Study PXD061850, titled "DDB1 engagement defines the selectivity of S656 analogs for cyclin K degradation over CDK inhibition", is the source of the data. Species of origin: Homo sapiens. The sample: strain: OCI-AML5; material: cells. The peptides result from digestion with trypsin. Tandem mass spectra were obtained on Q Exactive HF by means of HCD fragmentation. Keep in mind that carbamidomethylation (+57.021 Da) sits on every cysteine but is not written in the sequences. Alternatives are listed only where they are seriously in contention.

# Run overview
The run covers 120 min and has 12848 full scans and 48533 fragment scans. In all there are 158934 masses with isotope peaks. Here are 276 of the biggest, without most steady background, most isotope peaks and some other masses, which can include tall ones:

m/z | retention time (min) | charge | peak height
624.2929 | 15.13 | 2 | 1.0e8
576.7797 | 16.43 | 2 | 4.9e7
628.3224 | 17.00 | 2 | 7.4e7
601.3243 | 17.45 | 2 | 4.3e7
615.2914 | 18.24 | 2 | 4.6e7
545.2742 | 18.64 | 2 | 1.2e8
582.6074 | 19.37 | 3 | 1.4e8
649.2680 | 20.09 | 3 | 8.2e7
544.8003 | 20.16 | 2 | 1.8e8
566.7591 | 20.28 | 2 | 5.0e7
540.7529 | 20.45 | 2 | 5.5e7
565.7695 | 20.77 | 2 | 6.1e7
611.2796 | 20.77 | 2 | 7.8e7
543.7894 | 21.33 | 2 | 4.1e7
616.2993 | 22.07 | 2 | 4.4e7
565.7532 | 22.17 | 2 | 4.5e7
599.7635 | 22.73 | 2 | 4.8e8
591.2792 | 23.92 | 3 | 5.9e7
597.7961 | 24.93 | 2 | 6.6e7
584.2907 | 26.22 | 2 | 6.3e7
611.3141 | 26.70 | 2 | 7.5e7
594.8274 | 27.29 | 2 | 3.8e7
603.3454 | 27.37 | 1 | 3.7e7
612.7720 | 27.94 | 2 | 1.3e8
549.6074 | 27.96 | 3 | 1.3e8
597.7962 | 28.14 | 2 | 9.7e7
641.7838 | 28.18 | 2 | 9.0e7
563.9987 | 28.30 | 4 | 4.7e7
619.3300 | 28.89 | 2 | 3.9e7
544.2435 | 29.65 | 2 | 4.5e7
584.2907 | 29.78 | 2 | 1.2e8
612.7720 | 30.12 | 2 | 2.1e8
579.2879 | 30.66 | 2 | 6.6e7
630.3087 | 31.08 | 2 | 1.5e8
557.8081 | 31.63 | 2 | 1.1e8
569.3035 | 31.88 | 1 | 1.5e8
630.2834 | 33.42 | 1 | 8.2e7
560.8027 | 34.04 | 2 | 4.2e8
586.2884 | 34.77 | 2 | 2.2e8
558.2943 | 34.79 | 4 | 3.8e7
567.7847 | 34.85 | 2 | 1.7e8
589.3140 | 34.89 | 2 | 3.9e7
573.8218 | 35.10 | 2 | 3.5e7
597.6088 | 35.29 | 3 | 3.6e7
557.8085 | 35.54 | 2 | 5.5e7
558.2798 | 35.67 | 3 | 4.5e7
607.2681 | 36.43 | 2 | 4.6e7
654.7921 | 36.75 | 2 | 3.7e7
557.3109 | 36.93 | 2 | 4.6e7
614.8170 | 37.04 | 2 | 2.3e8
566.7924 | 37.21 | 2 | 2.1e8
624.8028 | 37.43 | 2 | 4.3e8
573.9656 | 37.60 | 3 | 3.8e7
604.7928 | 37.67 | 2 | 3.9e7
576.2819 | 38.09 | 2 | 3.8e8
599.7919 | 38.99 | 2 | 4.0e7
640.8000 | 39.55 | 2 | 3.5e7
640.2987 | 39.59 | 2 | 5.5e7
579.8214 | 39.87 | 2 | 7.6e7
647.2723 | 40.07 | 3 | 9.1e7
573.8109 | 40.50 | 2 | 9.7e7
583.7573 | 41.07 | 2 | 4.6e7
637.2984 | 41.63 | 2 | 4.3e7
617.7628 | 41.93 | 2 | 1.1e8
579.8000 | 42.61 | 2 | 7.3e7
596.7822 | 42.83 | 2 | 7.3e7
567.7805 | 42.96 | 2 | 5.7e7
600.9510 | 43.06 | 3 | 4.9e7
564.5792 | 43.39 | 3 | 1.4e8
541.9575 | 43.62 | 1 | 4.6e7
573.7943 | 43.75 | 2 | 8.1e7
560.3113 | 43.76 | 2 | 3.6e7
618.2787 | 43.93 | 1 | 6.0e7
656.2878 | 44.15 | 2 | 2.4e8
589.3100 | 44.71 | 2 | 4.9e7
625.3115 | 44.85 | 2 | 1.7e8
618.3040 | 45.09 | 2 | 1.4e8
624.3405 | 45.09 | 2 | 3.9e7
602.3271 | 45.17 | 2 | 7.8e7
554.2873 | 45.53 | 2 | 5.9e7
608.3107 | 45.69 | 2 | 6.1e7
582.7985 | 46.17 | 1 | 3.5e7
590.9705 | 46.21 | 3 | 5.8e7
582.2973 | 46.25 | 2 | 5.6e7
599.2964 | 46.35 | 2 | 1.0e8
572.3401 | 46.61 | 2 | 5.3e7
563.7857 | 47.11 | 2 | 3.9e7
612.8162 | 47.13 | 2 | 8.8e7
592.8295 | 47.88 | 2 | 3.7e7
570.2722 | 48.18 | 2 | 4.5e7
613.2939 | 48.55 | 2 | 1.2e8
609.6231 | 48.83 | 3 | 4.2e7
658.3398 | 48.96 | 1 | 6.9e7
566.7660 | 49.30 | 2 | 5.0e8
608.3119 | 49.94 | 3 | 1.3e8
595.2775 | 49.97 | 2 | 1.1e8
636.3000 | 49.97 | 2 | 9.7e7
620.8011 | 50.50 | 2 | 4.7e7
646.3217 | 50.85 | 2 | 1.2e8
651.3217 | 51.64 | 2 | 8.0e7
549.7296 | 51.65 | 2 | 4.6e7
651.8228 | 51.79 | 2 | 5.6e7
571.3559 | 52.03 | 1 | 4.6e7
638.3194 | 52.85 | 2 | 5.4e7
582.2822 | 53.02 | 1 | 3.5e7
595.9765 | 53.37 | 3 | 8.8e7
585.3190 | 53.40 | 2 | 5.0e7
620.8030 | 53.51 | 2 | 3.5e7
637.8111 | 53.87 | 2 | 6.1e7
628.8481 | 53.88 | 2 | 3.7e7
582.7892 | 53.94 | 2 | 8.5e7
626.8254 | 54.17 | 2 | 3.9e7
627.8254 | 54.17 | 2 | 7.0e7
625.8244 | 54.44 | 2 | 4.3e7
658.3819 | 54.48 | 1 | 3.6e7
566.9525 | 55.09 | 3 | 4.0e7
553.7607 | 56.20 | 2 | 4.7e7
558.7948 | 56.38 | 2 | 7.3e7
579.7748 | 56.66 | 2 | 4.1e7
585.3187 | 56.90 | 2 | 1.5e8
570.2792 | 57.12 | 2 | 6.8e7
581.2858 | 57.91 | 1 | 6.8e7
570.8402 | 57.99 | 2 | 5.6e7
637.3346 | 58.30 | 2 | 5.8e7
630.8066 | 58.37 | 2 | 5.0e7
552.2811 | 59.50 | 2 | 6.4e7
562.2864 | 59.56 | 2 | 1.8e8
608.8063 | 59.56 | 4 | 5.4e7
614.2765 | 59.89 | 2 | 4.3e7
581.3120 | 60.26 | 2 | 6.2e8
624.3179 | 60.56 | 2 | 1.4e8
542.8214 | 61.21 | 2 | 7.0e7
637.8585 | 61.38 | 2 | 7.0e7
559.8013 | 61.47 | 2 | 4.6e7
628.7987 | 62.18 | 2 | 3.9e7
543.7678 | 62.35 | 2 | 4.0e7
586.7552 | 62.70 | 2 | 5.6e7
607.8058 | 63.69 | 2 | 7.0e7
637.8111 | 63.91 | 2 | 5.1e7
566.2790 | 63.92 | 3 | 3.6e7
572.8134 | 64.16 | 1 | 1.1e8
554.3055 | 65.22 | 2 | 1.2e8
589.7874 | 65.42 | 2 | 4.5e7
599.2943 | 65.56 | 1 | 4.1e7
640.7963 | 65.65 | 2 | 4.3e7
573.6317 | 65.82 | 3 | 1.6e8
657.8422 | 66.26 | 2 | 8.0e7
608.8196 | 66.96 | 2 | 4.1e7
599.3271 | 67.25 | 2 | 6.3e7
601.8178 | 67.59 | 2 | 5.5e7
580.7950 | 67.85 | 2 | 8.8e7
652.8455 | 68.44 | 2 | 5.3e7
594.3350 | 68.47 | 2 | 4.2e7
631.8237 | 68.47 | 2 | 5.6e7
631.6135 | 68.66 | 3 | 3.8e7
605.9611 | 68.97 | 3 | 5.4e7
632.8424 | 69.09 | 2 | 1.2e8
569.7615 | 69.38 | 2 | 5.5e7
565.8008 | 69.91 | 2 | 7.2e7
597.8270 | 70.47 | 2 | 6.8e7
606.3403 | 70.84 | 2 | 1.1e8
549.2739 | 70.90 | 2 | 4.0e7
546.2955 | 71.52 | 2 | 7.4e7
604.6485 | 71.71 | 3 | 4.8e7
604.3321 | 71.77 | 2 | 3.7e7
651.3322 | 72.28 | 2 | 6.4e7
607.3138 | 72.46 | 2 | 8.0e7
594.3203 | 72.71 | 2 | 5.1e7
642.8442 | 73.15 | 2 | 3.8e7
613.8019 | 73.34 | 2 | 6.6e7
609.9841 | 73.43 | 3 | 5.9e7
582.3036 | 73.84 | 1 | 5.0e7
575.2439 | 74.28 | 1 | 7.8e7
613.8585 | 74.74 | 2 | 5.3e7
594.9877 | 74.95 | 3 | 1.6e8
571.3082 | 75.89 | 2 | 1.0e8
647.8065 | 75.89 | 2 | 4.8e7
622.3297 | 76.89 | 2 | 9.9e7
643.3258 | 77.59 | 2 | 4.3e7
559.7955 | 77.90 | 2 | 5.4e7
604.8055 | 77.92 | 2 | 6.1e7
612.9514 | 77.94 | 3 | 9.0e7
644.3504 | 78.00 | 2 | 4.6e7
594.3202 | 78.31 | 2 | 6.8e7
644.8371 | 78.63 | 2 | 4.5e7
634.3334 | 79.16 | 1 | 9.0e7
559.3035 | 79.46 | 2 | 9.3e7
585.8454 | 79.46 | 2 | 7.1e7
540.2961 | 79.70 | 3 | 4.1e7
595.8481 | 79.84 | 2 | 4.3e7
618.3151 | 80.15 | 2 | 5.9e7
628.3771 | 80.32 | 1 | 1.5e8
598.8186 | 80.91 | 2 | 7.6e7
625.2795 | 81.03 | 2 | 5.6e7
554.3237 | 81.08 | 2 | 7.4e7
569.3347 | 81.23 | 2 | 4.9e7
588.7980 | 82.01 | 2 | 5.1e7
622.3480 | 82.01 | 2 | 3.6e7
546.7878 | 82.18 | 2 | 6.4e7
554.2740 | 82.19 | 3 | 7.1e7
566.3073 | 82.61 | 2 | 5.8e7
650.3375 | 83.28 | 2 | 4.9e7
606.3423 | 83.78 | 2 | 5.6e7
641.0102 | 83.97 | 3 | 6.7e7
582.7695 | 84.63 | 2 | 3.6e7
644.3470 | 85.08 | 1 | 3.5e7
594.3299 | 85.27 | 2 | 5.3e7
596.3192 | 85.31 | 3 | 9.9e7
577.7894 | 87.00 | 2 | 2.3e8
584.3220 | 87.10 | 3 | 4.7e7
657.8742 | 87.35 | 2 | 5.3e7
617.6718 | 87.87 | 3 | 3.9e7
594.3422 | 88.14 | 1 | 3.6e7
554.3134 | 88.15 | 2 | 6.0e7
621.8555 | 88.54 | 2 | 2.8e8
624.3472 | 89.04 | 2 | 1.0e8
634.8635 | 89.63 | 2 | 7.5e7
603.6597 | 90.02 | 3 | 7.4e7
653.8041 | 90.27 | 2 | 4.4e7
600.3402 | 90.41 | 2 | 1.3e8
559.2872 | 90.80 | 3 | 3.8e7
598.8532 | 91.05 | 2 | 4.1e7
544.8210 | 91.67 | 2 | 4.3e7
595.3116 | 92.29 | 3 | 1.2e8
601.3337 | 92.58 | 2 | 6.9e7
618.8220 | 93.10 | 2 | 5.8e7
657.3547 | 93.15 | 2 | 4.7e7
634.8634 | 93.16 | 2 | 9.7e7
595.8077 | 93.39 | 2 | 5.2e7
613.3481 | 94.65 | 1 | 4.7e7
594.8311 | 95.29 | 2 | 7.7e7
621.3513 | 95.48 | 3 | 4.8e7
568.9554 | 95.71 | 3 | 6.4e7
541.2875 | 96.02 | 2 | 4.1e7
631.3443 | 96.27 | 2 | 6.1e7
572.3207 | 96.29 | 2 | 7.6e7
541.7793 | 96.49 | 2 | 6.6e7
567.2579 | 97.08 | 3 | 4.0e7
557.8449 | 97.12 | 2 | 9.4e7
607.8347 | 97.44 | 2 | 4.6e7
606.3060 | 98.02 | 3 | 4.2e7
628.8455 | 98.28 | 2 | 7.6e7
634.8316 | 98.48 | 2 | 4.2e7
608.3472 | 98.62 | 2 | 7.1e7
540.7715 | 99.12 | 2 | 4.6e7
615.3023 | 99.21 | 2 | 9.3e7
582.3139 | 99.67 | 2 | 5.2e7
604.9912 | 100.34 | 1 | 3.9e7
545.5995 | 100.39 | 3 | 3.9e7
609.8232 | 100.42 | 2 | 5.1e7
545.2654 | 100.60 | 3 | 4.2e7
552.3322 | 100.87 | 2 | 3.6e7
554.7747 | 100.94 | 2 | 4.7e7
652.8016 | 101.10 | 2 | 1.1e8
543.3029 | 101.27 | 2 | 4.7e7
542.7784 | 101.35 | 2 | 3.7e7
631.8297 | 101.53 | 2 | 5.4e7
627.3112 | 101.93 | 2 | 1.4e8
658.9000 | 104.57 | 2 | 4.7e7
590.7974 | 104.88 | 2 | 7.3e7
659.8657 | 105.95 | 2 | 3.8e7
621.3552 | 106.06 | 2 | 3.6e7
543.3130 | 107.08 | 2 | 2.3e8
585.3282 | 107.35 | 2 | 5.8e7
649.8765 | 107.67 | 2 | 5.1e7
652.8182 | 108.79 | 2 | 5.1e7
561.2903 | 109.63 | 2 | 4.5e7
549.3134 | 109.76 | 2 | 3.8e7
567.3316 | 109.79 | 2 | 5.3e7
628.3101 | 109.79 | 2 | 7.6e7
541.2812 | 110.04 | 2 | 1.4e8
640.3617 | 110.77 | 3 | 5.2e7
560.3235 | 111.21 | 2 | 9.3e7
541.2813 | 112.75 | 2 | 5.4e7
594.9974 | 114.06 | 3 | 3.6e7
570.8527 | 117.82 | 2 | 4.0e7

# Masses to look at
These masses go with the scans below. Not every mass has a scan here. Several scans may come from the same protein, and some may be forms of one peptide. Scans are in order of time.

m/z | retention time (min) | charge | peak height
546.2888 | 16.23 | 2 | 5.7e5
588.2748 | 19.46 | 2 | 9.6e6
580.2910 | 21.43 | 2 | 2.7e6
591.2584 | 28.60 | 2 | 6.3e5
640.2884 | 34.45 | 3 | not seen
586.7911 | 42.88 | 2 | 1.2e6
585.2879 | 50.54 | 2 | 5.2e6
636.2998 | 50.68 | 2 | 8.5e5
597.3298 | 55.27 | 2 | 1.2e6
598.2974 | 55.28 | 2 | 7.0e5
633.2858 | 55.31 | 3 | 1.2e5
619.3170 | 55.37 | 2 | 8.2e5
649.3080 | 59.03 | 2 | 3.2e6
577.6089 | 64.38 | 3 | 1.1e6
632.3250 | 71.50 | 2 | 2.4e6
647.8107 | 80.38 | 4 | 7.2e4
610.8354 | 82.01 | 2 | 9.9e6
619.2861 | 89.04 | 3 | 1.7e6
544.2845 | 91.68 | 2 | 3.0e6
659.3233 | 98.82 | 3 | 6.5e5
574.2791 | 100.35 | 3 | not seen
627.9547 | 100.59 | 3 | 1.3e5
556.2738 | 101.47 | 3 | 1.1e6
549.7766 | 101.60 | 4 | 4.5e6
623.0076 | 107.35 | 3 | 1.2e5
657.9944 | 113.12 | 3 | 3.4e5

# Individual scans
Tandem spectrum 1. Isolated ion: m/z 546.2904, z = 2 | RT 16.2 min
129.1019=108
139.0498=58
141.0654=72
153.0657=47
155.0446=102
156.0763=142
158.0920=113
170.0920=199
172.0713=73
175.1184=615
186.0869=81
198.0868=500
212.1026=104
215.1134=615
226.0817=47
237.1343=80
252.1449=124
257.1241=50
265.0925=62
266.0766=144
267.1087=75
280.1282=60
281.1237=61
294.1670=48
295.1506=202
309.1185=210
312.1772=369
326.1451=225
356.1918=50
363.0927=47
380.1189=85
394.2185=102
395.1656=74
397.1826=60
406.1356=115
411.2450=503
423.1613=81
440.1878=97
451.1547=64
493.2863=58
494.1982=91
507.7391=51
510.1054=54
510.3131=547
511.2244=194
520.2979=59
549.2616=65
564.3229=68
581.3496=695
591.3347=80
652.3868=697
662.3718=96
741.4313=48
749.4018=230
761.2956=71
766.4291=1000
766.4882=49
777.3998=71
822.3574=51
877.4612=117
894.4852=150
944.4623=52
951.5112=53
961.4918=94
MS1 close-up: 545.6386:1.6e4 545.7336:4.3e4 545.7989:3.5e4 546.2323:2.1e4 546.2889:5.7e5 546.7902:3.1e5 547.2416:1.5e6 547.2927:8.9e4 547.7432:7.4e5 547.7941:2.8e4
Likeliest peptide: (+26)-NGQNAAVVHR 0.90
Source protein: Torsin-1A-interacting protein 1 (TOR1AIP1, Q5JTV8)
Peak assignments: [(141.07, "b1"), (158.09, "y1-NH3"), (170.09, "a2"), (175.12, "y1"), (186.09, "int. GQ"), (198.09, "b2"), (237.13, "int. VH"), (257.12, "int. NAA"), (294.17, "y2-H2O"), (295.15, "y2-NH3"), (309.12, "b3-NH3"), (312.18, "y2"), (326.15, "b3"), (356.19, "int. NAAV"), (394.22, "y3-NH3"), (411.25, "y3"), (423.16, "b4-NH3"), (440.19, "b4"), (493.29, "y4-NH3"), (494.20, "b5-NH3"), (510.31, "y4"), (511.22, "b5"), (564.32, "y5-NH3"), (581.35, "y5"), (652.39, "y6"), (749.40, "y7-NH3"), (766.43, "y7"), (877.46, "y8-NH3"), (894.49, "y8"), (951.51, "y9")]

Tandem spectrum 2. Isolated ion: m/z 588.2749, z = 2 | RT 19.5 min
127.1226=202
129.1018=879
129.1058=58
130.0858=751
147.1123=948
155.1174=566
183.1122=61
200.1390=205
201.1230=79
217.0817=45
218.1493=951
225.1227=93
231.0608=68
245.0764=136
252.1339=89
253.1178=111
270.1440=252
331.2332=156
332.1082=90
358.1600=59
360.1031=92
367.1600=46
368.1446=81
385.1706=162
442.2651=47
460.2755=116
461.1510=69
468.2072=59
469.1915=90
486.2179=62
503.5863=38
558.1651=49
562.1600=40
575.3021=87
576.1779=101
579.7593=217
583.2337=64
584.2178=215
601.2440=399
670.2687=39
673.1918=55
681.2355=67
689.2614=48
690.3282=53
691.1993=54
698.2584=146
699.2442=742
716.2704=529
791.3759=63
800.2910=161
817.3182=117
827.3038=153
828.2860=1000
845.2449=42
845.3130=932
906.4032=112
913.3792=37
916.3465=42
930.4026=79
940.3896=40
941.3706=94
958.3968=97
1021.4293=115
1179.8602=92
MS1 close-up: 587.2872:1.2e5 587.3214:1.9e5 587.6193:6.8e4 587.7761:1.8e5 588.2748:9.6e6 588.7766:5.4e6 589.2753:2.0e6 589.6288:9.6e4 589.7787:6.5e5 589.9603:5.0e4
Likeliest peptide: (+26)-KDDTDDEIAK 0.90
Source protein: Calnexin (CANX, P27824)
Peak assignments: [(127.12, "a1"), (129.10, "y1-H2O"), (130.09, "y1-NH3"), (147.11, "y1"), (155.12, "b1"), (200.14, "y2-H2O"), (201.12, "y2-NH3"), (217.08, "int. DT"), (218.15, "y2"), (231.06, "int. DD"), (245.08, "int. DE"), (252.13, "b2-H2O"), (253.12, "b2-NH3"), (270.14, "b2"), (331.23, "y3"), (332.11, "int. DDT"), (358.16, "int. DEI"), (360.10, "int. DDE"), (367.16, "b3-H2O"), (368.14, "b3-NH3"), (385.17, "b3"), (442.27, "y4-H2O"), (460.28, "y4"), (461.15, "int. TDDE"), (468.21, "b4-H2O"), (469.19, "b4-NH3"), (486.22, "b4"), (575.30, "y5"), (579.76, "p-NH3 2+"), (583.23, "b5-H2O"), (584.22, "b5-NH3"), (601.24, "b5"), (690.33, "y6"), (698.26, "b6-H2O"), (699.24, "b6-NH3"), (716.27, "b6"), (791.38, "y7"), (817.32, "a7"), (827.30, "b7-H2O"), (828.29, "b7-NH3"), (845.31, "b7"), (906.40, "y8"), (930.40, "a8"), (940.39, "b8-H2O"), (941.37, "b8-NH3"), (958.40, "b8"), (1021.43, "y9")]

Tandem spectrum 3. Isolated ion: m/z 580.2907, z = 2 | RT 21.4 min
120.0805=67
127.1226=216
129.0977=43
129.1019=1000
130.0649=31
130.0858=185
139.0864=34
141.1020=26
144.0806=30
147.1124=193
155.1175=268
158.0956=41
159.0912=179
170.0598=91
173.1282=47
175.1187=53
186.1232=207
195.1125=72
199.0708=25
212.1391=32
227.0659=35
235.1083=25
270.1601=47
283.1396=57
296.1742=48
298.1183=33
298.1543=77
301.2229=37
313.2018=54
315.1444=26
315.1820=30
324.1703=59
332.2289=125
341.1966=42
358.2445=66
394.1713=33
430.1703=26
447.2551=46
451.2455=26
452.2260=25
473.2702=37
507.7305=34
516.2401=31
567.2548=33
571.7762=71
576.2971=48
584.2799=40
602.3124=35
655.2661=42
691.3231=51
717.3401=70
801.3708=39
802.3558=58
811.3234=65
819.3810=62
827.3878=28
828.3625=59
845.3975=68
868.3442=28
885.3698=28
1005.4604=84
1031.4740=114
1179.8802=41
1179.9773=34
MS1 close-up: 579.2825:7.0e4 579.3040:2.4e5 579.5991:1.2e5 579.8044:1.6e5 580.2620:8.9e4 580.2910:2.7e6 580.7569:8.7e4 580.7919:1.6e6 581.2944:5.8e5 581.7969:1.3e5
Likeliest peptide: (+26)-KWQDEDGKK 0.85
Source protein: Large ribosomal subunit protein uL3 (RPL3, P39023)
Peak assignments: [(127.12, "a1"), (129.10, "y1-H2O"), (130.09, "y1-NH3"), (147.11, "y1"), (155.12, "b1"), (159.09, "imm W"), (186.12, "int. GK"), (313.20, "a2"), (315.14, "int. WQ"), (324.17, "b2-NH3"), (332.23, "y3"), (341.20, "b2"), (430.17, "int. WQD"), (447.26, "y4"), (451.25, "b3-H2O"), (452.23, "b3-NH3"), (567.25, "b4-NH3"), (571.78, "p-NH3 2+"), (576.30, "y5"), (584.28, "b4"), (691.32, "y6"), (801.37, "y7-H2O"), (802.36, "y7-NH3"), (811.32, "b6-NH3"), (819.38, "y7"), (868.34, "b7-NH3"), (885.37, "b7"), (1005.46, "y8")]

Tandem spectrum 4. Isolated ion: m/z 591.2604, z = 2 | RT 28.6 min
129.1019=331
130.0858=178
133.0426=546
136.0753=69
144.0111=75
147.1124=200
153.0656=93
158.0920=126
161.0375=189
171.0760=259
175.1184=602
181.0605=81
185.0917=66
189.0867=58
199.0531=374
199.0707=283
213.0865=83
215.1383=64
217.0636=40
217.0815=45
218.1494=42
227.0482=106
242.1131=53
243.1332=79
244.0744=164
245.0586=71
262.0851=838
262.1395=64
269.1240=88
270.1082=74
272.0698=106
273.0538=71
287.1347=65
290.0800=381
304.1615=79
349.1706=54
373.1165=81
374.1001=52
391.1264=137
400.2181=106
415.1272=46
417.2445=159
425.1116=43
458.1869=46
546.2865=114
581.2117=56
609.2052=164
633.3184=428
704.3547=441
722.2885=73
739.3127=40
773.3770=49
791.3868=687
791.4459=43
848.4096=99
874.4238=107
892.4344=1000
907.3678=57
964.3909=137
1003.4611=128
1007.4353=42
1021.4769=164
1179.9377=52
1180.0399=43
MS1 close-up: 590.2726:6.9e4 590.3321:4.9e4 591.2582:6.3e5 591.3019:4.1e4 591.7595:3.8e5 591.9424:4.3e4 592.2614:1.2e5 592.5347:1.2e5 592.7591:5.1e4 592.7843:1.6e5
Likeliest peptide: CETSASELER 0.99
Source protein: Reduced folate transporter (SLC19A1, P41440)
Peak assignments: [(133.04, "a1"), (158.09, "y1-NH3"), (171.08, "int. TS-H2O"), (175.12, "y1"), (189.09, "int. TS"), (199.07, "int. SE-H2O"), (215.14, "int. EL-CO"), (217.08, "int. SE"), (243.13, "int. EL"), (262.09, "a2"), (272.07, "b2-H2O"), (287.13, "y2-NH3"), (290.08, "b2"), (304.16, "y2"), (373.12, "b3-H2O"), (391.13, "b3"), (400.22, "y3-NH3"), (417.24, "y3"), (546.29, "y4"), (633.32, "y5"), (704.35, "y6"), (773.38, "y7-H2O"), (791.39, "y7"), (874.42, "y8-H2O"), (892.43, "y8"), (1003.46, "y9-H2O"), (1021.48, "y9")]

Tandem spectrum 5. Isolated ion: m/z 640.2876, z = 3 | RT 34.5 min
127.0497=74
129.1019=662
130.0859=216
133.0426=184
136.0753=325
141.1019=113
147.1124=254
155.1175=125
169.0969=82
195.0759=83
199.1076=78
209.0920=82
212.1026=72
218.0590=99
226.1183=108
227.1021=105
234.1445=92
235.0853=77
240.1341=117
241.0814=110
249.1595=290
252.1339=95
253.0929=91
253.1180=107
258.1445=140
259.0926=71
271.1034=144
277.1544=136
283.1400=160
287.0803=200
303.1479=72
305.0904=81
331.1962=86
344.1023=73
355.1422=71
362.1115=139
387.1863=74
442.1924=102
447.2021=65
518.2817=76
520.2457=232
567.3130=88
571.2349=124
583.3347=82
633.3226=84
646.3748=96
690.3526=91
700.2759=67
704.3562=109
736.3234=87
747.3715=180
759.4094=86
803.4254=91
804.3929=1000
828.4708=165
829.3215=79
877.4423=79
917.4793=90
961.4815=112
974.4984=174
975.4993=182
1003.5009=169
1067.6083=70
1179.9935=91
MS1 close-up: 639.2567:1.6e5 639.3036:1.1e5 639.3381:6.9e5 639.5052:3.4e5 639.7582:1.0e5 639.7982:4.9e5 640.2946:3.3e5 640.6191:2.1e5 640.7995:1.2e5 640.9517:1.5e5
Likeliest peptide: (+26)-DKGDEEEEGEEKLEEK 0.80
Source protein: Calnexin (CANX, P27824), if the peptide is right
Peak assignments: [(129.10, "y1-H2O"), (130.09, "y1-NH3"), (147.11, "y1"), (252.13, "b2-H2O"), (253.12, "b2-NH3"), (258.14, "y2-H2O"), (387.19, "y3-H2O"), (442.19, "b4"), (518.28, "y4"), (571.23, "b5"), (646.37, "y5"), (700.28, "b6"), (829.32, "b7"), (961.48, "y8")]

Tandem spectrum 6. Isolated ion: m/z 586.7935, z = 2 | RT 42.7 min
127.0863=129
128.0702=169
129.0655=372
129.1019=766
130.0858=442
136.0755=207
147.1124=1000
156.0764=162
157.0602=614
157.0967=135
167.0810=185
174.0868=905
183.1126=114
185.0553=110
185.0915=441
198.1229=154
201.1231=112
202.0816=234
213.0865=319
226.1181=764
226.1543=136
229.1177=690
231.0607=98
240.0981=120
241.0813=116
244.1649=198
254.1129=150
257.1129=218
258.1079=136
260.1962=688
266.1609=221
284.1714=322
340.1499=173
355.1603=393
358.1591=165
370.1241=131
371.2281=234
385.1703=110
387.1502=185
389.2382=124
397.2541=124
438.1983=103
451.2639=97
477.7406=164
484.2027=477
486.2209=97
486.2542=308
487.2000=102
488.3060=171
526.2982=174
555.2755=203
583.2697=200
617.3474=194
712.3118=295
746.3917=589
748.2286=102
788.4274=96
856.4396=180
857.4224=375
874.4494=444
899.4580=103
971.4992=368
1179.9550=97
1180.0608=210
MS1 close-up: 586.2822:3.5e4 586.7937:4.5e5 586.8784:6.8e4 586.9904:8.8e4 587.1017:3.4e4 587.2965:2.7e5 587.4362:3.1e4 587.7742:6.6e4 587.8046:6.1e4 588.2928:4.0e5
Likeliest peptide: NSPQEEVELK 0.99
Source protein: BAG family molecular chaperone regulator 1 (BAG1, Q99933)
Peak assignments: [(129.10, "y1-H2O"), (130.09, "y1-NH3"), (147.11, "y1"), (174.09, "a2"), (185.06, "b2-NH3"), (202.08, "b2"), (260.20, "y2"), (340.15, "int. EEV-H2O"), (355.16, "int. PQE"), (358.16, "int. EEV"), (371.23, "y3-H2O"), (387.15, "int. QEE"), (389.24, "y3"), (477.74, "y8-NH3 2+"), (484.20, "int. PQEE"), (486.22, "int. QEEV"), (486.25, "y8 2+"), (487.20, "int. EEVE"), (488.31, "y4"), (583.27, "int. PQEEV"), (617.35, "y5"), (712.31, "int. PQEEVE"), (746.39, "y6"), (856.44, "y7-H2O"), (857.42, "y7-NH3"), (874.45, "y7"), (971.50, "y8")]

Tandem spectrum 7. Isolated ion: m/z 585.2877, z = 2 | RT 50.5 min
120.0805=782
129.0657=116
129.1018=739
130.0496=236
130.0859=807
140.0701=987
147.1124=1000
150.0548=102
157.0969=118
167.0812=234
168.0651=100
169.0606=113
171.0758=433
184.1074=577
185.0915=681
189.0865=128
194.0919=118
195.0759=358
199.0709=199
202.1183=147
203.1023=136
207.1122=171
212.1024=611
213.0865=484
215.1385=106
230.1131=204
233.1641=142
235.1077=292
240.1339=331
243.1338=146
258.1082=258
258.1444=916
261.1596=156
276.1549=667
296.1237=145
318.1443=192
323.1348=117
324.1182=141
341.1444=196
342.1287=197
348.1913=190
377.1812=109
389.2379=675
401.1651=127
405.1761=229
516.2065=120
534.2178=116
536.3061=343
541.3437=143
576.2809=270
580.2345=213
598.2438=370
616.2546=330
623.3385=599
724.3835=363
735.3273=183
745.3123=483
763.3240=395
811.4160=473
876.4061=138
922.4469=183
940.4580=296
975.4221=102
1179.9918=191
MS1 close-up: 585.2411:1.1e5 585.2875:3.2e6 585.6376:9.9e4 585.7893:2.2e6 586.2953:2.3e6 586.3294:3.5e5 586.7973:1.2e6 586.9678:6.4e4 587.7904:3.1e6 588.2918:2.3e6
Likeliest peptide: QTESTSFLEK 0.99
Source protein: Proteasome subunit alpha type-6 (PSMA6, P60900)
Peak assignments: [(120.08, "imm F"), (129.10, "y1-H2O"), (130.09, "y1-NH3"), (147.11, "y1"), (171.08, "int. ST-H2O"), (189.09, "int. ST"), (202.12, "a2"), (207.11, "int. SF-CO"), (212.10, "b2-H2O"), (213.09, "b2-NH3"), (215.14, "int. LE-CO"), (230.11, "b2"), (233.16, "int. FL-CO"), (235.11, "int. SF"), (243.13, "int. LE"), (258.14, "y2-H2O"), (261.16, "int. FL"), (276.15, "y2"), (341.14, "b3-H2O"), (342.13, "b3-NH3"), (348.19, "int. SFL"), (389.24, "y3"), (536.31, "y4"), (576.28, "p-H2O 2+"), (616.25, "b6-H2O"), (623.34, "y5"), (724.38, "y6"), (763.32, "b7-H2O"), (811.42, "y7"), (876.41, "b8-H2O"), (922.45, "y8-H2O"), (940.46, "y8")]

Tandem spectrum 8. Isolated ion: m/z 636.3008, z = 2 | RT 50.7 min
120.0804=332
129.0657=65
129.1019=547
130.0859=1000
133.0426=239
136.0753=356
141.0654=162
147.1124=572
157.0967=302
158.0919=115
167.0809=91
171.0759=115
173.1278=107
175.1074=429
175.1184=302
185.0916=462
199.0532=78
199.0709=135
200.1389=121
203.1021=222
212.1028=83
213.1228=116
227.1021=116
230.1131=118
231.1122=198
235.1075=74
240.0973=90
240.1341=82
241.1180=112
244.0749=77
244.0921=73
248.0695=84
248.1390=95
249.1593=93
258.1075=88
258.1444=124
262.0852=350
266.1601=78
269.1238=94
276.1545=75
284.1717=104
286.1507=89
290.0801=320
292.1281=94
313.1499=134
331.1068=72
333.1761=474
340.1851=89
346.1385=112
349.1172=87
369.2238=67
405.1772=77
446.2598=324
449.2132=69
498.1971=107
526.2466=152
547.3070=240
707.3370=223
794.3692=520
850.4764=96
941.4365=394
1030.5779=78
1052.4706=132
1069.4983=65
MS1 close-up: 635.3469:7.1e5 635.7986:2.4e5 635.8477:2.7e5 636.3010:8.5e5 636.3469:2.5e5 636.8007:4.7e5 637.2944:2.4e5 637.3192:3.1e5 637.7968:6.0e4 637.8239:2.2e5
Likeliest peptide: TTQFSCTLGEK 0.99
Source protein: Fatty acid-binding protein 5 (FABP5, Q01469)
Peak assignments: [(120.08, "imm F"), (129.10, "y1-H2O"), (130.09, "y1-NH3"), (133.04, "imm C(cam)"), (147.11, "y1"), (175.11, "a2"), (185.09, "b2-H2O"), (203.10, "b2"), (212.10, "int. TQ-H2O"), (230.11, "int. TQ"), (235.11, "int. FS"), (244.07, "int. CT-H2O"), (248.07, "int. SC"), (258.14, "y2-H2O"), (262.09, "int. CT"), (276.15, "y2"), (313.15, "b3-H2O"), (331.11, "int. SCT-H2O"), (333.18, "y3"), (349.12, "int. SCT"), (446.26, "y4"), (526.25, "y9-H2O 2+"), (547.31, "y5"), (707.34, "y6"), (794.37, "y7"), (941.44, "y8"), (1052.47, "y9-NH3"), (1069.50, "y9")]

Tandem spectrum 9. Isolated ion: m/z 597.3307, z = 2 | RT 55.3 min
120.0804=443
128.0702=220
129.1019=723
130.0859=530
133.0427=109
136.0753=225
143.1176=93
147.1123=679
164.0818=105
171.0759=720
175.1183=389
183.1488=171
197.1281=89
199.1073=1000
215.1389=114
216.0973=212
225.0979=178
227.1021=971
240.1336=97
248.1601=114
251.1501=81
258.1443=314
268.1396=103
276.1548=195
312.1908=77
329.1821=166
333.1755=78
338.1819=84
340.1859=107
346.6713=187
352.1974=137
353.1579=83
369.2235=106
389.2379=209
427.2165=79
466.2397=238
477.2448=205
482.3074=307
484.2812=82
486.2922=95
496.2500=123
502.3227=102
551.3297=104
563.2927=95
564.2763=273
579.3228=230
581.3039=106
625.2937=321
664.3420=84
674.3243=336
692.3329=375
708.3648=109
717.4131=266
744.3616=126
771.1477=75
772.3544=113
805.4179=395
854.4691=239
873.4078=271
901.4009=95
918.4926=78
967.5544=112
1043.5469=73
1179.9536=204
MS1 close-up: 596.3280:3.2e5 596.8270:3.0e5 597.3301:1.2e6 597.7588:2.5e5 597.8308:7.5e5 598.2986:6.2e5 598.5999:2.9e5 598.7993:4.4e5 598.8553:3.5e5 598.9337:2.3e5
Likeliest peptide: (+26)-EAIHSQLLEK 0.90
Source protein: Prefoldin subunit 1 (PFDN1, O60925)
Peak assignments: [(128.07, "a1"), (129.10, "y1-H2O"), (130.09, "y1-NH3"), (147.11, "y1"), (199.11, "a2"), (216.10, "int. SQ"), (225.10, "int. HS"), (227.10, "b2"), (251.15, "int. IH"), (258.14, "y2-H2O"), (276.15, "y2"), (312.19, "a3"), (329.18, "int. SQL"), (338.18, "int. IHS"), (340.19, "b3"), (346.67, "b6 2+"), (353.16, "int. HSQ"), (389.24, "y3"), (466.24, "int. IHSQ"), (477.24, "b4"), (484.28, "y8 2+"), (502.32, "y4"), (564.28, "b5"), (664.34, "a6"), (674.32, "b6-H2O"), (692.33, "b6"), (717.41, "y6"), (805.42, "b7"), (854.47, "y7"), (967.55, "y8")]

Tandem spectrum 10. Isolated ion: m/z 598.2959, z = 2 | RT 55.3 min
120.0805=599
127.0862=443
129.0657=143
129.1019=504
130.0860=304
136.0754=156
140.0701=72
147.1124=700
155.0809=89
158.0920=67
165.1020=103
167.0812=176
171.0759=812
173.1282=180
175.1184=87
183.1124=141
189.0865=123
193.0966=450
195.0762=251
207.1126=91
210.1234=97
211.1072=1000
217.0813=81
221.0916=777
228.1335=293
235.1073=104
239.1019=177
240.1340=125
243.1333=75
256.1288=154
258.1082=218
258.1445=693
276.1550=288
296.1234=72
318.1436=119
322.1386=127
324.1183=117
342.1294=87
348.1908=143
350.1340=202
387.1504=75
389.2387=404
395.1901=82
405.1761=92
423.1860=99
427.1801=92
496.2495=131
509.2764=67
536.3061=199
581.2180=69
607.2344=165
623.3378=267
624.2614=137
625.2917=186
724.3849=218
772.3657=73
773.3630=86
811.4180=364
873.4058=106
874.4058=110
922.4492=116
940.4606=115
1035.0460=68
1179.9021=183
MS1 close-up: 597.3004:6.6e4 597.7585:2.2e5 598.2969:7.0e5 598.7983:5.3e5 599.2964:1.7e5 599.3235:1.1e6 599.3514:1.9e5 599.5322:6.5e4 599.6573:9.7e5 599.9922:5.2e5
Relative to scan 7, this peptide measures about 26.02 Da heavier. Recurring here: scan 7's y1, y2, y3, y4, y5, y6, y7 and y8. Shifted by that mass: that scan's b2 to 256.13.
Likeliest peptide: (+26)-QTESTSFLEK 0.85
Source protein: Proteasome subunit alpha type-6 (PSMA6, P60900)
Peak assignments: [(120.08, "imm F"), (127.09, "a1"), (129.10, "y1-H2O"), (130.09, "y1-NH3"), (147.11, "y1"), (155.08, "b1"), (228.13, "a2"), (239.10, "b2-NH3"), (256.13, "b2"), (258.14, "y2-H2O"), (276.16, "y2"), (348.19, "int. SFL"), (389.24, "y3"), (423.19, "int. STSF"), (536.31, "y4"), (623.34, "y5"), (724.38, "y6"), (811.42, "y7"), (922.45, "y8-H2O"), (940.46, "y8")]

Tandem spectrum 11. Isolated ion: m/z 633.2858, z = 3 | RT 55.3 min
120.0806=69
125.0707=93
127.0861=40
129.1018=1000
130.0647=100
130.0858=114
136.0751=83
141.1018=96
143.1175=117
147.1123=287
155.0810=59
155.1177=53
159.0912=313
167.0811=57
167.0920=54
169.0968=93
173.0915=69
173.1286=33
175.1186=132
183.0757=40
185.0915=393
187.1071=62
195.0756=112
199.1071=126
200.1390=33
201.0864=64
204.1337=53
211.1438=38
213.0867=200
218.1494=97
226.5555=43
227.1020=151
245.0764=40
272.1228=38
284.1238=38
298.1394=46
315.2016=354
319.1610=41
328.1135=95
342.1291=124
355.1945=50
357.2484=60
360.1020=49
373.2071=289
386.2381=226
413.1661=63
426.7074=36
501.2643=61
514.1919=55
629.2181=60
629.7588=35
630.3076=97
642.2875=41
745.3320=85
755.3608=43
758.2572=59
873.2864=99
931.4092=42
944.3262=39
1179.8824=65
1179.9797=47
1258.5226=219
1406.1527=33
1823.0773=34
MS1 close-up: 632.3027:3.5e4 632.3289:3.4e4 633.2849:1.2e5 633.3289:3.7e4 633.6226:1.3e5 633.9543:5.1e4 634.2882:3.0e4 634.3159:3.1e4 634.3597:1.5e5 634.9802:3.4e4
Likeliest peptide: DPEAVKPDDWDEDAPAK 0.99
Source protein: Calnexin (CANX, P27824)
Peak assignments: [(129.10, "y1-H2O"), (130.09, "y1-NH3"), (141.10, "int. AP-CO"), (147.11, "y1"), (159.09, "imm W"), (169.10, "int. AP"), (173.09, "int. EA-CO"), (183.08, "int. EA-H2O"), (185.09, "a2"), (195.08, "b2-H2O"), (199.11, "int. PE-CO"), (200.14, "y2-H2O"), (201.09, "int. EA"), (213.09, "b2"), (218.15, "y2"), (227.10, "int. PE"), (245.08, "int. DE"), (284.12, "int. DAP"), (298.14, "int. PEA"), (315.20, "y3"), (328.11, "int. PDD"), (342.13, "b3"), (360.10, "int. DED"), (386.24, "y4"), (413.17, "b4"), (426.71, "b8 2+"), (501.26, "y5"), (514.19, "int. PDDW"), (629.22, "int. PDDWD"), (629.76, "y11 2+"), (630.31, "y6"), (745.33, "y7"), (758.26, "int. PDDWDE"), (931.41, "y8"), (1258.52, "y11")]

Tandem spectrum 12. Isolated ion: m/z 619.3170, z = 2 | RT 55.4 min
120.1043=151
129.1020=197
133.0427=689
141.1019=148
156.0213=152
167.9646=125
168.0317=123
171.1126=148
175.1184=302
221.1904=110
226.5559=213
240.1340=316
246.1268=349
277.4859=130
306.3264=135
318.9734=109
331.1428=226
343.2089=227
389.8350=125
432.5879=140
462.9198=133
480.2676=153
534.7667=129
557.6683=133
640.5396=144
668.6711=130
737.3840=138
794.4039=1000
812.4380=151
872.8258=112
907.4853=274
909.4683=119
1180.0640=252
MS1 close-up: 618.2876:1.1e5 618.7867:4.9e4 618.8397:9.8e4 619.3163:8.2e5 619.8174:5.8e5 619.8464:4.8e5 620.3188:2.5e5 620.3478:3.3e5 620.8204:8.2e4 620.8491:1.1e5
Likeliest peptide: VACIGAWHPAR 0.99
Source protein: Large ribosomal subunit protein uL3 (RPL3, P39023) (or a close relative)
Peak assignments: [(133.04, "imm C(cam)"), (171.11, "b2"), (175.12, "y1"), (331.14, "b3"), (343.21, "y3"), (480.27, "y4"), (737.38, "y6"), (794.40, "y7"), (907.49, "y8")]

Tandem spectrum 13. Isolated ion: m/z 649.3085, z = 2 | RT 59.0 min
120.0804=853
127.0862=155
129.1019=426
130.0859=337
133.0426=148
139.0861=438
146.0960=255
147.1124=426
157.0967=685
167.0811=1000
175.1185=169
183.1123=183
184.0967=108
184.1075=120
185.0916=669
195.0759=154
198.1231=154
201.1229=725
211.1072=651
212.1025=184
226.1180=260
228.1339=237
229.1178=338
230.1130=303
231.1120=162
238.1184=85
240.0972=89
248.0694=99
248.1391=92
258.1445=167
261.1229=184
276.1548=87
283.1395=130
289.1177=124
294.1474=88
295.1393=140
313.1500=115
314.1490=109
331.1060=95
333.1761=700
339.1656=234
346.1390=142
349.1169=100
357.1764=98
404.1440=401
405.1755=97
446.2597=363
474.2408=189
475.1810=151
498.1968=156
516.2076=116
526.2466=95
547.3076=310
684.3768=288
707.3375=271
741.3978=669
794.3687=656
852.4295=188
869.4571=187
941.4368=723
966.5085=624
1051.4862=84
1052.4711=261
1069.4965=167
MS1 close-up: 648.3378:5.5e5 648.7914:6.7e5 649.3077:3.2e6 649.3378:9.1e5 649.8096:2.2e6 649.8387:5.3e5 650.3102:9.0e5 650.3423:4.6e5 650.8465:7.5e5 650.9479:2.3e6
Against scan 8, the neutral mass is about 26.02 Da heavier. The peaks in common include that scan's y2, y3, y4, y5, y6, y7, y8 and y9. Shifted by that mass: scan 8's b2 to 229.12.
Likeliest peptide: (+26)-TTQFSCTLGEK 0.80
Source protein: Fatty acid-binding protein 5 (FABP5, Q01469), if the peptide is right
Peak assignments: [(120.08, "imm F"), (129.10, "y1-H2O"), (130.09, "y1-NH3"), (133.04, "imm C(cam)"), (147.11, "y1"), (201.12, "a2"), (211.11, "b2-H2O"), (212.10, "int. TQ-H2O"), (229.12, "b2"), (230.11, "int. TQ"), (248.07, "int. SC"), (258.14, "y2-H2O"), (276.15, "y2"), (331.11, "int. SCT-H2O"), (333.18, "y3"), (339.17, "b3-H2O"), (349.12, "int. SCT"), (357.18, "b3"), (446.26, "y4"), (526.25, "y9-H2O 2+"), (547.31, "y5"), (707.34, "y6"), (794.37, "y7"), (941.44, "y8"), (1051.49, "y9-H2O"), (1052.47, "y9-NH3"), (1069.50, "y9")]

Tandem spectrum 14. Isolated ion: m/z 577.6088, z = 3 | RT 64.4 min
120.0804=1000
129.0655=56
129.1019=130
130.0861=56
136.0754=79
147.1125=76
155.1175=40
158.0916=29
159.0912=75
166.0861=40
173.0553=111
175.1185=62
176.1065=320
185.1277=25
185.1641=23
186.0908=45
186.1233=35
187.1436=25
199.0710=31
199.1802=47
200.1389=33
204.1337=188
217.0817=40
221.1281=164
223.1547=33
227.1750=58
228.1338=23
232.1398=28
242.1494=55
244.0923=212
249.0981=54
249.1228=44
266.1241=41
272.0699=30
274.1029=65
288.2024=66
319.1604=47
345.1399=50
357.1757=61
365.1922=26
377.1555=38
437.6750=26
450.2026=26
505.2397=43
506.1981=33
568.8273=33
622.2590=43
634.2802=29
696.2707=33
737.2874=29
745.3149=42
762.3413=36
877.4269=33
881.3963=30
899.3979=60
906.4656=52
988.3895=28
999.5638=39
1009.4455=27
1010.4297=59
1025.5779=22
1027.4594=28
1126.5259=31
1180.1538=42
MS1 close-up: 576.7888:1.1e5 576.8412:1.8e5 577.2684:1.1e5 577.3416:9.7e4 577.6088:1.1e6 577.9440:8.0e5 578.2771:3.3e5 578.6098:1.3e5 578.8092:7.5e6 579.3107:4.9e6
Likeliest peptide: FTDGALVQHQEWDGK 0.99
Source protein: Fatty acid-binding protein 5 (FABP5, Q01469) (or a close relative)
Peak assignments: [(120.08, "imm F"), (129.07, "int. GA"), (129.10, "y1-H2O"), (130.09, "y1-NH3"), (147.11, "y1"), (159.09, "imm W"), (173.06, "int. DG"), (185.13, "int. AL"), (186.12, "y2-H2O"), (199.07, "int. TD-H2O"), (200.14, "int. VQ-CO"), (204.13, "y2"), (217.08, "int. TD"), (221.13, "a2"), (228.13, "int. VQ"), (242.15, "int. GAL"), (244.09, "int. DGA"), (249.12, "b2"), (266.12, "int. QH"), (274.10, "int. TDG"), (319.16, "y3"), (345.14, "int. TDGA"), (357.18, "int. DGAL"), (365.19, "int. VQH"), (450.20, "y7 2+"), (505.24, "y4"), (634.28, "y5"), (745.31, "y6-NH3"), (762.34, "y6"), (881.40, "y7-H2O"), (899.40, "y7"), (1009.45, "y8-H2O"), (1010.43, "y8-NH3"), (1027.46, "y8"), (1126.53, "y9")]

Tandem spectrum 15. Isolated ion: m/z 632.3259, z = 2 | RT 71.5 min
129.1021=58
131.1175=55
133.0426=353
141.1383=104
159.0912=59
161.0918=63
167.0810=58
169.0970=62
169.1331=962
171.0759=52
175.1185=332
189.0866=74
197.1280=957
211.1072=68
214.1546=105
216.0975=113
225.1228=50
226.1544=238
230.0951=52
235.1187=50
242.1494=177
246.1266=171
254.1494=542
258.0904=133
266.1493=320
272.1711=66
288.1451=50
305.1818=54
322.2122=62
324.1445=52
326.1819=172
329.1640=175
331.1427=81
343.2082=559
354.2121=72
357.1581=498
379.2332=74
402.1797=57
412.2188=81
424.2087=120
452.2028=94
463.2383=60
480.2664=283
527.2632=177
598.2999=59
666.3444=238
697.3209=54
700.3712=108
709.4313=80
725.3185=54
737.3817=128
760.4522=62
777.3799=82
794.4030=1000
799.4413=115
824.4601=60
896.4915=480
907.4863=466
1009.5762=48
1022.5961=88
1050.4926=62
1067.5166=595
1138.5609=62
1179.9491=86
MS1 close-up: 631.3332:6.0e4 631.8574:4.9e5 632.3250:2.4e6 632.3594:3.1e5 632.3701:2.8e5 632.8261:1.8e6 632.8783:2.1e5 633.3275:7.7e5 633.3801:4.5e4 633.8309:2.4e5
Against scan 12, the neutral mass is about 26.02 Da heavier. Recurring here: scan 12's y1, y3, y4, y6, y7 and y8. Moved by the same mass: scan 12's b2 to 197.13, b3 to 357.16.
Likeliest peptide: (+26)-VACIGAWHPAR 0.90
Source protein: Large ribosomal subunit protein uL3 (RPL3, P39023) (or a close relative)
Peak assignments: [(133.04, "imm C(cam)"), (159.09, "imm W"), (169.10, "int. PA"), (169.13, "a2"), (175.12, "y1"), (197.13, "b2"), (235.12, "int. HP"), (242.15, "int. IGA"), (324.14, "int. WH"), (326.18, "y3-NH3"), (329.16, "a3"), (331.14, "int. CIG"), (343.21, "y3"), (357.16, "b3"), (402.18, "int. ACIG"), (452.20, "int. GAWH"), (463.24, "y4-NH3"), (480.27, "y4"), (527.26, "b5"), (598.30, "b6"), (666.34, "y5"), (737.38, "y6"), (777.38, "y7-NH3"), (794.40, "y7"), (907.49, "y8"), (1050.49, "y9-NH3"), (1067.52, "y9"), (1138.56, "y10")]

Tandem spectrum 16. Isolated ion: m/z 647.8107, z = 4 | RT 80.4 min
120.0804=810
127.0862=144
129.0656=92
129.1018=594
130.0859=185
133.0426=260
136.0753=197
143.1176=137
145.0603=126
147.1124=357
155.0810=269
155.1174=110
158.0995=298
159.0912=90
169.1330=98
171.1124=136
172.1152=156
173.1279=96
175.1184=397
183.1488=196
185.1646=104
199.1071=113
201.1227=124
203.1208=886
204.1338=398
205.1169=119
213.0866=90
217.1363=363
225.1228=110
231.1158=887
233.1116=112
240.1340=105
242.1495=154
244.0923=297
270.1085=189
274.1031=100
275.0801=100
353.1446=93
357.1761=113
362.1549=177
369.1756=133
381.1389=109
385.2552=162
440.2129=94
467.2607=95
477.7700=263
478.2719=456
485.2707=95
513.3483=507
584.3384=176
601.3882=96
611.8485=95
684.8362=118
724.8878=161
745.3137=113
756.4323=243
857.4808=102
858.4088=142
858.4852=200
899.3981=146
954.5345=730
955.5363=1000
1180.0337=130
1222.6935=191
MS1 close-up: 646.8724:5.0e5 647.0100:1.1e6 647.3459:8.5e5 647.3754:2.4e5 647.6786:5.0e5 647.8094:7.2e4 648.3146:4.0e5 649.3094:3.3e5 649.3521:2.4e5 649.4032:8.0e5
Likeliest peptide: (+26)-KTQTVCNFTDGALVQHQEWDGK 0.40
Source protein: Fatty acid-binding protein 5 (FABP5, Q01469), if the peptide is right
Peak assignments: [(120.08, "imm F"), (129.10, "y1-H2O"), (130.09, "y1-NH3"), (133.04, "imm C(cam)"), (147.11, "y1"), (155.12, "b1"), (159.09, "imm W"), (204.13, "y2"), (467.26, "b4-H2O"), (485.27, "b4"), (584.34, "b5"), (745.31, "y6-NH3"), (858.41, "b7"), (899.40, "y7")]

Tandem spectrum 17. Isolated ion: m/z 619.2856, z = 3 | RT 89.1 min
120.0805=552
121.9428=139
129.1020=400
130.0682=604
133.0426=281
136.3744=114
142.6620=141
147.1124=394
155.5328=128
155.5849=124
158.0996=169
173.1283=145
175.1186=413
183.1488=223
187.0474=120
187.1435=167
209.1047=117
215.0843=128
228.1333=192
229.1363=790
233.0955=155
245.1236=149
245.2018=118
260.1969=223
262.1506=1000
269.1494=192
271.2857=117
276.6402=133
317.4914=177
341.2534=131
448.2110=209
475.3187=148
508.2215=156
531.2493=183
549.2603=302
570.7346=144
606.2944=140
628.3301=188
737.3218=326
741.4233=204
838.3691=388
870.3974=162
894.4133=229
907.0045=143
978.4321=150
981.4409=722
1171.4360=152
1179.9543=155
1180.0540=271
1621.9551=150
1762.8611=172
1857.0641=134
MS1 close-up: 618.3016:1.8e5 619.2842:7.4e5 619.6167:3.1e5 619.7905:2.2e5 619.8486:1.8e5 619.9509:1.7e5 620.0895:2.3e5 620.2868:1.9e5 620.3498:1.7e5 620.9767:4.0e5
Likeliest peptide: ITENIGCVMTGMTADSR 0.90
Source protein: Proteasome subunit alpha type-6 (PSMA6, P60900)
Peak assignments: [(133.04, "imm C(cam)"), (175.12, "y1"), (187.14, "a2"), (245.12, "y2-NH3"), (262.15, "y2"), (448.21, "y4"), (531.25, "y5-H2O"), (549.26, "y5"), (628.33, "b6"), (737.32, "y7"), (838.37, "y8"), (870.40, "b8-NH3")]

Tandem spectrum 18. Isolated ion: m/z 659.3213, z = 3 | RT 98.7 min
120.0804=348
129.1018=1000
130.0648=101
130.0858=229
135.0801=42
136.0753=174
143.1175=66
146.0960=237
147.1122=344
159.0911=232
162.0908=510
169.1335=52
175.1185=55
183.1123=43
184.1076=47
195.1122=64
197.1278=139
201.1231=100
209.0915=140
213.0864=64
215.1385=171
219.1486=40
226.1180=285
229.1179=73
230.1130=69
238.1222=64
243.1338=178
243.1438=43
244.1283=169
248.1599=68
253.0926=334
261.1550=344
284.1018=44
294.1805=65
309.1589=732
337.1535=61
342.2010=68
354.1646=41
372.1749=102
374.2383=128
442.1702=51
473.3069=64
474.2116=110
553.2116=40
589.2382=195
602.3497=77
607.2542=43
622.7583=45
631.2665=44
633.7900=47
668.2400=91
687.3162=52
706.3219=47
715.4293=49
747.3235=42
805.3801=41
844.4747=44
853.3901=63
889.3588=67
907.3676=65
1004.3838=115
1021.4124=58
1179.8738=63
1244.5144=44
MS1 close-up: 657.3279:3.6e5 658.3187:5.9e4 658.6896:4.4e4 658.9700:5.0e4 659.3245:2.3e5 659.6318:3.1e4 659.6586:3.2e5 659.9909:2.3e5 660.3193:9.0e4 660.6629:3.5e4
Likeliest peptide: (+26)-FYHDWNDKEIEVLNK 0.85
Source protein: Obg-like ATPase 1 (OLA1, Q9NTK5)
Peak assignments: [(120.08, "imm F"), (129.10, "y1-H2O"), (130.09, "y1-NH3"), (136.08, "imm Y"), (146.10, "a1"), (147.11, "y1"), (159.09, "imm W"), (201.12, "int. EV-CO"), (215.14, "int. EI-CO"), (229.12, "int. EV"), (243.13, "int. EI"), (243.14, "y2-H2O"), (244.13, "y2-NH3"), (253.09, "int. HD"), (261.16, "y2"), (309.16, "a2"), (337.15, "b2"), (342.20, "int. IEV"), (354.16, "int. EIE-H2O"), (372.17, "int. EIE"), (374.24, "y3"), (473.31, "y4"), (474.21, "b3"), (553.21, "int. HDWN"), (589.24, "b4"), (602.35, "y5"), (631.27, "b9 2+"), (715.43, "y6"), (844.47, "y7"), (889.36, "b6"), (1004.38, "b7")]

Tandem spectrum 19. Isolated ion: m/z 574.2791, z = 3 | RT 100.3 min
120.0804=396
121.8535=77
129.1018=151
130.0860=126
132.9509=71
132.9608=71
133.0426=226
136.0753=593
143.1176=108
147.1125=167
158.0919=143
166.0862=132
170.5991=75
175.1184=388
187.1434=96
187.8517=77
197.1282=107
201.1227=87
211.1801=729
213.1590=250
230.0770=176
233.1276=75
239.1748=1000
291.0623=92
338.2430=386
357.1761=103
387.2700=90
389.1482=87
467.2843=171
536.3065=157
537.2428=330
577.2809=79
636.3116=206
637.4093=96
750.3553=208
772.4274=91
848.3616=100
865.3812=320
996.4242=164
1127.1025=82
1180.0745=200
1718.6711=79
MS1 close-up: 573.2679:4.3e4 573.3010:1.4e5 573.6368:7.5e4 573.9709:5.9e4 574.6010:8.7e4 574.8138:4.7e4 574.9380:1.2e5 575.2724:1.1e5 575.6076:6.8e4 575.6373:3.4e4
Likeliest peptide: (+26)-LVVECVMNNVTCTR 0.90
Source protein: Fatty acid-binding protein 5 (FABP5, Q01469)
Peak assignments: [(133.04, "imm C(cam)"), (158.09, "y1-NH3"), (175.12, "y1"), (201.12, "int. VT"), (211.18, "a2"), (239.17, "b2"), (338.24, "b3"), (389.15, "int. VEC"), (467.28, "b4"), (537.24, "y4"), (636.31, "y5"), (750.36, "y6")]

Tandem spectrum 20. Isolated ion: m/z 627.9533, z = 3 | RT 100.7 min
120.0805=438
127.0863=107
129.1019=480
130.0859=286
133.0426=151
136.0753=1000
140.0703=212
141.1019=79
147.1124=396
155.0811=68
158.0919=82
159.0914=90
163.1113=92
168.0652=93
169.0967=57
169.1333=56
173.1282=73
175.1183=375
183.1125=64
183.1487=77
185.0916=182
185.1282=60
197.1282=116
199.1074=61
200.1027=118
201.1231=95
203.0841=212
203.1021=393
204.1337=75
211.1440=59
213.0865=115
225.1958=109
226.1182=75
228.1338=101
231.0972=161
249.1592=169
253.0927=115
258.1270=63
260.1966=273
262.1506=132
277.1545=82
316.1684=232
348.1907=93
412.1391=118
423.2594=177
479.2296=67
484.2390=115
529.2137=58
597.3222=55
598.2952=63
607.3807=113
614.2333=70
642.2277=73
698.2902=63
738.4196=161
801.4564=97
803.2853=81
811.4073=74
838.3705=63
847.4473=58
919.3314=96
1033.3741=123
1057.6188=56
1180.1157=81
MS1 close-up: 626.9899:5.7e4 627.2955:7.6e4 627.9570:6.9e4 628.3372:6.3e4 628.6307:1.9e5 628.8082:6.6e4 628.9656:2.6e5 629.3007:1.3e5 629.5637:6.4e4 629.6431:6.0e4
Likeliest peptide: (+26)-ITENIGCVMTGMTADSR 0.35
Source protein: Proteasome subunit alpha type-6 (PSMA6, P60900), if the peptide is right
Peak assignments: [(133.04, "imm C(cam)"), (158.09, "y1-NH3"), (175.12, "y1"), (262.15, "y2"), (484.24, "b4"), (597.32, "b5"), (838.37, "y8")]

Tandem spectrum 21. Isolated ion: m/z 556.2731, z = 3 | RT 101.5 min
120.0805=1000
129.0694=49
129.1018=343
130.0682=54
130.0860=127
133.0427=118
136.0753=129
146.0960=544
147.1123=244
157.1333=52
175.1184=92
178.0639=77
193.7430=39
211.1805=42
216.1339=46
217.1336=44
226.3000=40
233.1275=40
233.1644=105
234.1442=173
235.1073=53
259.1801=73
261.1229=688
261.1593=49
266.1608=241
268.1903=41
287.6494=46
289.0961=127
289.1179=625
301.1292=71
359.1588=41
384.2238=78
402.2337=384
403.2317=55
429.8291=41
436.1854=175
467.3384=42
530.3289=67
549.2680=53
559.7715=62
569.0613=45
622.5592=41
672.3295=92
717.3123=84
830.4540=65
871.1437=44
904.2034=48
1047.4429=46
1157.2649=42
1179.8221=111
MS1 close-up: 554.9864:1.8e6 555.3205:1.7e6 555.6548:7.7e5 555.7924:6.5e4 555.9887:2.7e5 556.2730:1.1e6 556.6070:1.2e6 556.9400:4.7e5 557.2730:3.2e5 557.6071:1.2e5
Likeliest peptide: (+26)-FDFLCQYHKPASK 0.85
Source protein: Obg-like ATPase 1 (OLA1, Q9NTK5)
Peak assignments: [(120.08, "imm F"), (129.10, "y1-H2O"), (130.09, "y1-NH3"), (133.04, "imm C(cam)"), (136.08, "imm Y"), (146.10, "a1"), (147.11, "y1"), (216.13, "y2-H2O"), (233.16, "int. FL-CO"), (234.14, "y2"), (261.12, "a2"), (261.16, "int. FL"), (266.16, "int. HK"), (289.10, "int. CQ"), (289.12, "b2"), (301.13, "int. YH"), (384.22, "y4-H2O"), (402.23, "y4"), (436.19, "b3"), (530.33, "y5"), (549.27, "b4"), (559.77, "y9 2+"), (830.45, "y7")]

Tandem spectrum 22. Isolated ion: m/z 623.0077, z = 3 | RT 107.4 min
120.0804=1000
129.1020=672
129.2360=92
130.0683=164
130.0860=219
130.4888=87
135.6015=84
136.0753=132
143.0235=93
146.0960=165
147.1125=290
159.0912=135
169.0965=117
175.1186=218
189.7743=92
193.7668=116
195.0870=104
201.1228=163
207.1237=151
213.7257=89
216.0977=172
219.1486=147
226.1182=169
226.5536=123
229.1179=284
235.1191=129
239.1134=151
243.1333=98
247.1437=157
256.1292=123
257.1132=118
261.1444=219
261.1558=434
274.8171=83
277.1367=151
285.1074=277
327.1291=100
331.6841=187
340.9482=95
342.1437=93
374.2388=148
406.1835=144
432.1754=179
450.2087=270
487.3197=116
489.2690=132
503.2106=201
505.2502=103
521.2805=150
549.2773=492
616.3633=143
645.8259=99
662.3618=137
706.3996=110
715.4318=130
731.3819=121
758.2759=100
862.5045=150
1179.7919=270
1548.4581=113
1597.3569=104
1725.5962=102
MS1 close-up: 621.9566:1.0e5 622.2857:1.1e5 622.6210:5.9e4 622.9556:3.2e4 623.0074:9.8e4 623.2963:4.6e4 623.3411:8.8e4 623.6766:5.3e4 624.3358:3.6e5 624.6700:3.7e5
Likeliest peptide: (+26)-TQHGVLSQQFVELINK 0.85
Source protein: Syntaxin-4 (STX4, Q12846)
Peak assignments: [(120.08, "imm F"), (129.10, "y1-H2O"), (130.09, "y1-NH3"), (147.11, "y1"), (256.13, "b2"), (261.16, "y2"), (331.68, "b6 2+"), (374.24, "y3"), (450.21, "b4"), (487.32, "y4"), (489.27, "int. FVEL"), (521.28, "a5"), (549.28, "b5"), (616.36, "y5"), (662.36, "b6"), (715.43, "y6"), (731.38, "b7-H2O"), (862.50, "y7")]

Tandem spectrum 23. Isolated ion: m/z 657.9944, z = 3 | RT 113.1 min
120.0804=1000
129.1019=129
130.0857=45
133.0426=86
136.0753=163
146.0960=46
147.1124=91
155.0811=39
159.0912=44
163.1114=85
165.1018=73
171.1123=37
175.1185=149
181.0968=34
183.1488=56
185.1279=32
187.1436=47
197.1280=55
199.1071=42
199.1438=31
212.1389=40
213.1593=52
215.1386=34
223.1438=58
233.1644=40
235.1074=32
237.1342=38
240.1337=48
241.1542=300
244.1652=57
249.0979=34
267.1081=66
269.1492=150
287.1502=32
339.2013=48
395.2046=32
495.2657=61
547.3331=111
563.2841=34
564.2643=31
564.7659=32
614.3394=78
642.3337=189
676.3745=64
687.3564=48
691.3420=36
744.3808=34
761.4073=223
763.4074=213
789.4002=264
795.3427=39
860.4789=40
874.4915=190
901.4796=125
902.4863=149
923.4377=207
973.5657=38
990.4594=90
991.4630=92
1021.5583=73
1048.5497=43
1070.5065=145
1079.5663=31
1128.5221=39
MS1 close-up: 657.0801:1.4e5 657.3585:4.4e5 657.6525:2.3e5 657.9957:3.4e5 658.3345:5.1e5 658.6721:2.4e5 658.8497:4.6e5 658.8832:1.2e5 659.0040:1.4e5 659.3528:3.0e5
Likeliest peptide: KEVAM(ox)DDHKLSLDELGR 0.60
Source protein: Sodium/potassium-transporting ATPase subunit alpha-2 (ATP1A2, P50993), if the peptide is right
Peak assignments: [(175.12, "y1"), (240.13, "b2-H2O"), (339.20, "b3-H2O"), (395.20, "y7 2+"), (789.40, "y7"), (902.49, "y8"), (1070.51, "b9")]
Probably mixed in: RPPSGFFLFCSEFRPK [z=3] - y1 147.11, y2 244.17, b5 495.27, y4 547.33, b6 642.33, y5 676.37, y6 763.41, y7 923.44

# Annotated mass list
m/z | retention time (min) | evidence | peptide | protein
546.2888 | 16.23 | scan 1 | (+26)-NGQNAAVVHR | TOR1AIP1
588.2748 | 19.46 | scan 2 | (+26)-KDDTDDEIAK | CANX
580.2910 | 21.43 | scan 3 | (+26)-KWQDEDGKK | RPL3
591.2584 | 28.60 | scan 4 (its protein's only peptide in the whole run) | CETSASELER | SLC19A1 (rests on one peptide)
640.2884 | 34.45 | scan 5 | (+26)-DKGDEEEEGEEKLEEK (uncertain) | CANX, if the peptide is right
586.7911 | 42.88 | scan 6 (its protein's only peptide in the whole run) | NSPQEEVELK | BAG1 (rests on one peptide)
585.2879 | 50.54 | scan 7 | QTESTSFLEK | PSMA6
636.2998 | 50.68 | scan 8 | TTQFSCTLGEK | FABP5
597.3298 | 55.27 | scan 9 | (+26)-EAIHSQLLEK | PFDN1
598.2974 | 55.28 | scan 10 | (+26)-QTESTSFLEK | PSMA6
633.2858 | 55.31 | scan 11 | DPEAVKPDDWDEDAPAK | CANX
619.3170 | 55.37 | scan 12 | VACIGAWHPAR | RPL3 (or a close relative)
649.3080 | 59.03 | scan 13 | (+26)-TTQFSCTLGEK (uncertain) | FABP5, if the peptide is right
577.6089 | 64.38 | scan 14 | FTDGALVQHQEWDGK | FABP5 (or a close relative)
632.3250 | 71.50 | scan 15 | (+26)-VACIGAWHPAR | RPL3 (or a close relative)
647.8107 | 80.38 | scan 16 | (+26)-KTQTVCNFTDGALVQHQEWDGK (only a guess) | FABP5, if the peptide is right
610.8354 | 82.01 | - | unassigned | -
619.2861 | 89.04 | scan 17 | ITENIGCVMTGMTADSR | PSMA6
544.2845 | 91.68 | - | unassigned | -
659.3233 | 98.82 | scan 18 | (+26)-FYHDWNDKEIEVLNK | OLA1
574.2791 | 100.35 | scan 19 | (+26)-LVVECVMNNVTCTR | FABP5
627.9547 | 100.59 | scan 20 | (+26)-ITENIGCVMTGMTADSR (only a guess) | PSMA6, if the peptide is right
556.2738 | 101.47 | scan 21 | (+26)-FDFLCQYHKPASK | OLA1
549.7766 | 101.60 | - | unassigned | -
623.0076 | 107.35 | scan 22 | (+26)-TQHGVLSQQFVELINK | STX4
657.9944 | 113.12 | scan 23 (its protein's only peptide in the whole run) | KEVAM(ox)DDHKLSLDELGR (uncertain) | ATP1A2, if the peptide is right (rests on one peptide)

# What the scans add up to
- Scans 2 and 11: 2 peptides of Calnexin (CANX, P27824). These scans cover residues 90-99 and 295-311 of its 592 residues. Scan 5 may belong here too.
- Scans 3, 12 and 15: 2 peptides of Large ribosomal subunit protein uL3 (RPL3, P39023). These scans cover residues 136-144 and 251-261 of its 403 residues. 1 of the peptides could also come from a close relative.
- Scans 7, 10 and 17: 2 peptides of Proteasome subunit alpha type-6 (PSMA6, P60900). These scans cover residues 72-88 and 172-181 of its 246 residues. Scan 20 may belong here too.
- Scans 8, 14 and 19: 3 peptides of Fatty acid-binding protein 5 (FABP5, Q01469). These scans cover residues 62-72, 89-103 and 116-129 of its 135 residues. 1 of the peptides could also come from a close relative. Scans 13 and 16 may belong here too.
- Scans 18 and 21: 2 peptides of Obg-like ATPase 1 (OLA1, Q9NTK5). These scans cover residues 71-83 and 202-216 of its 396 residues.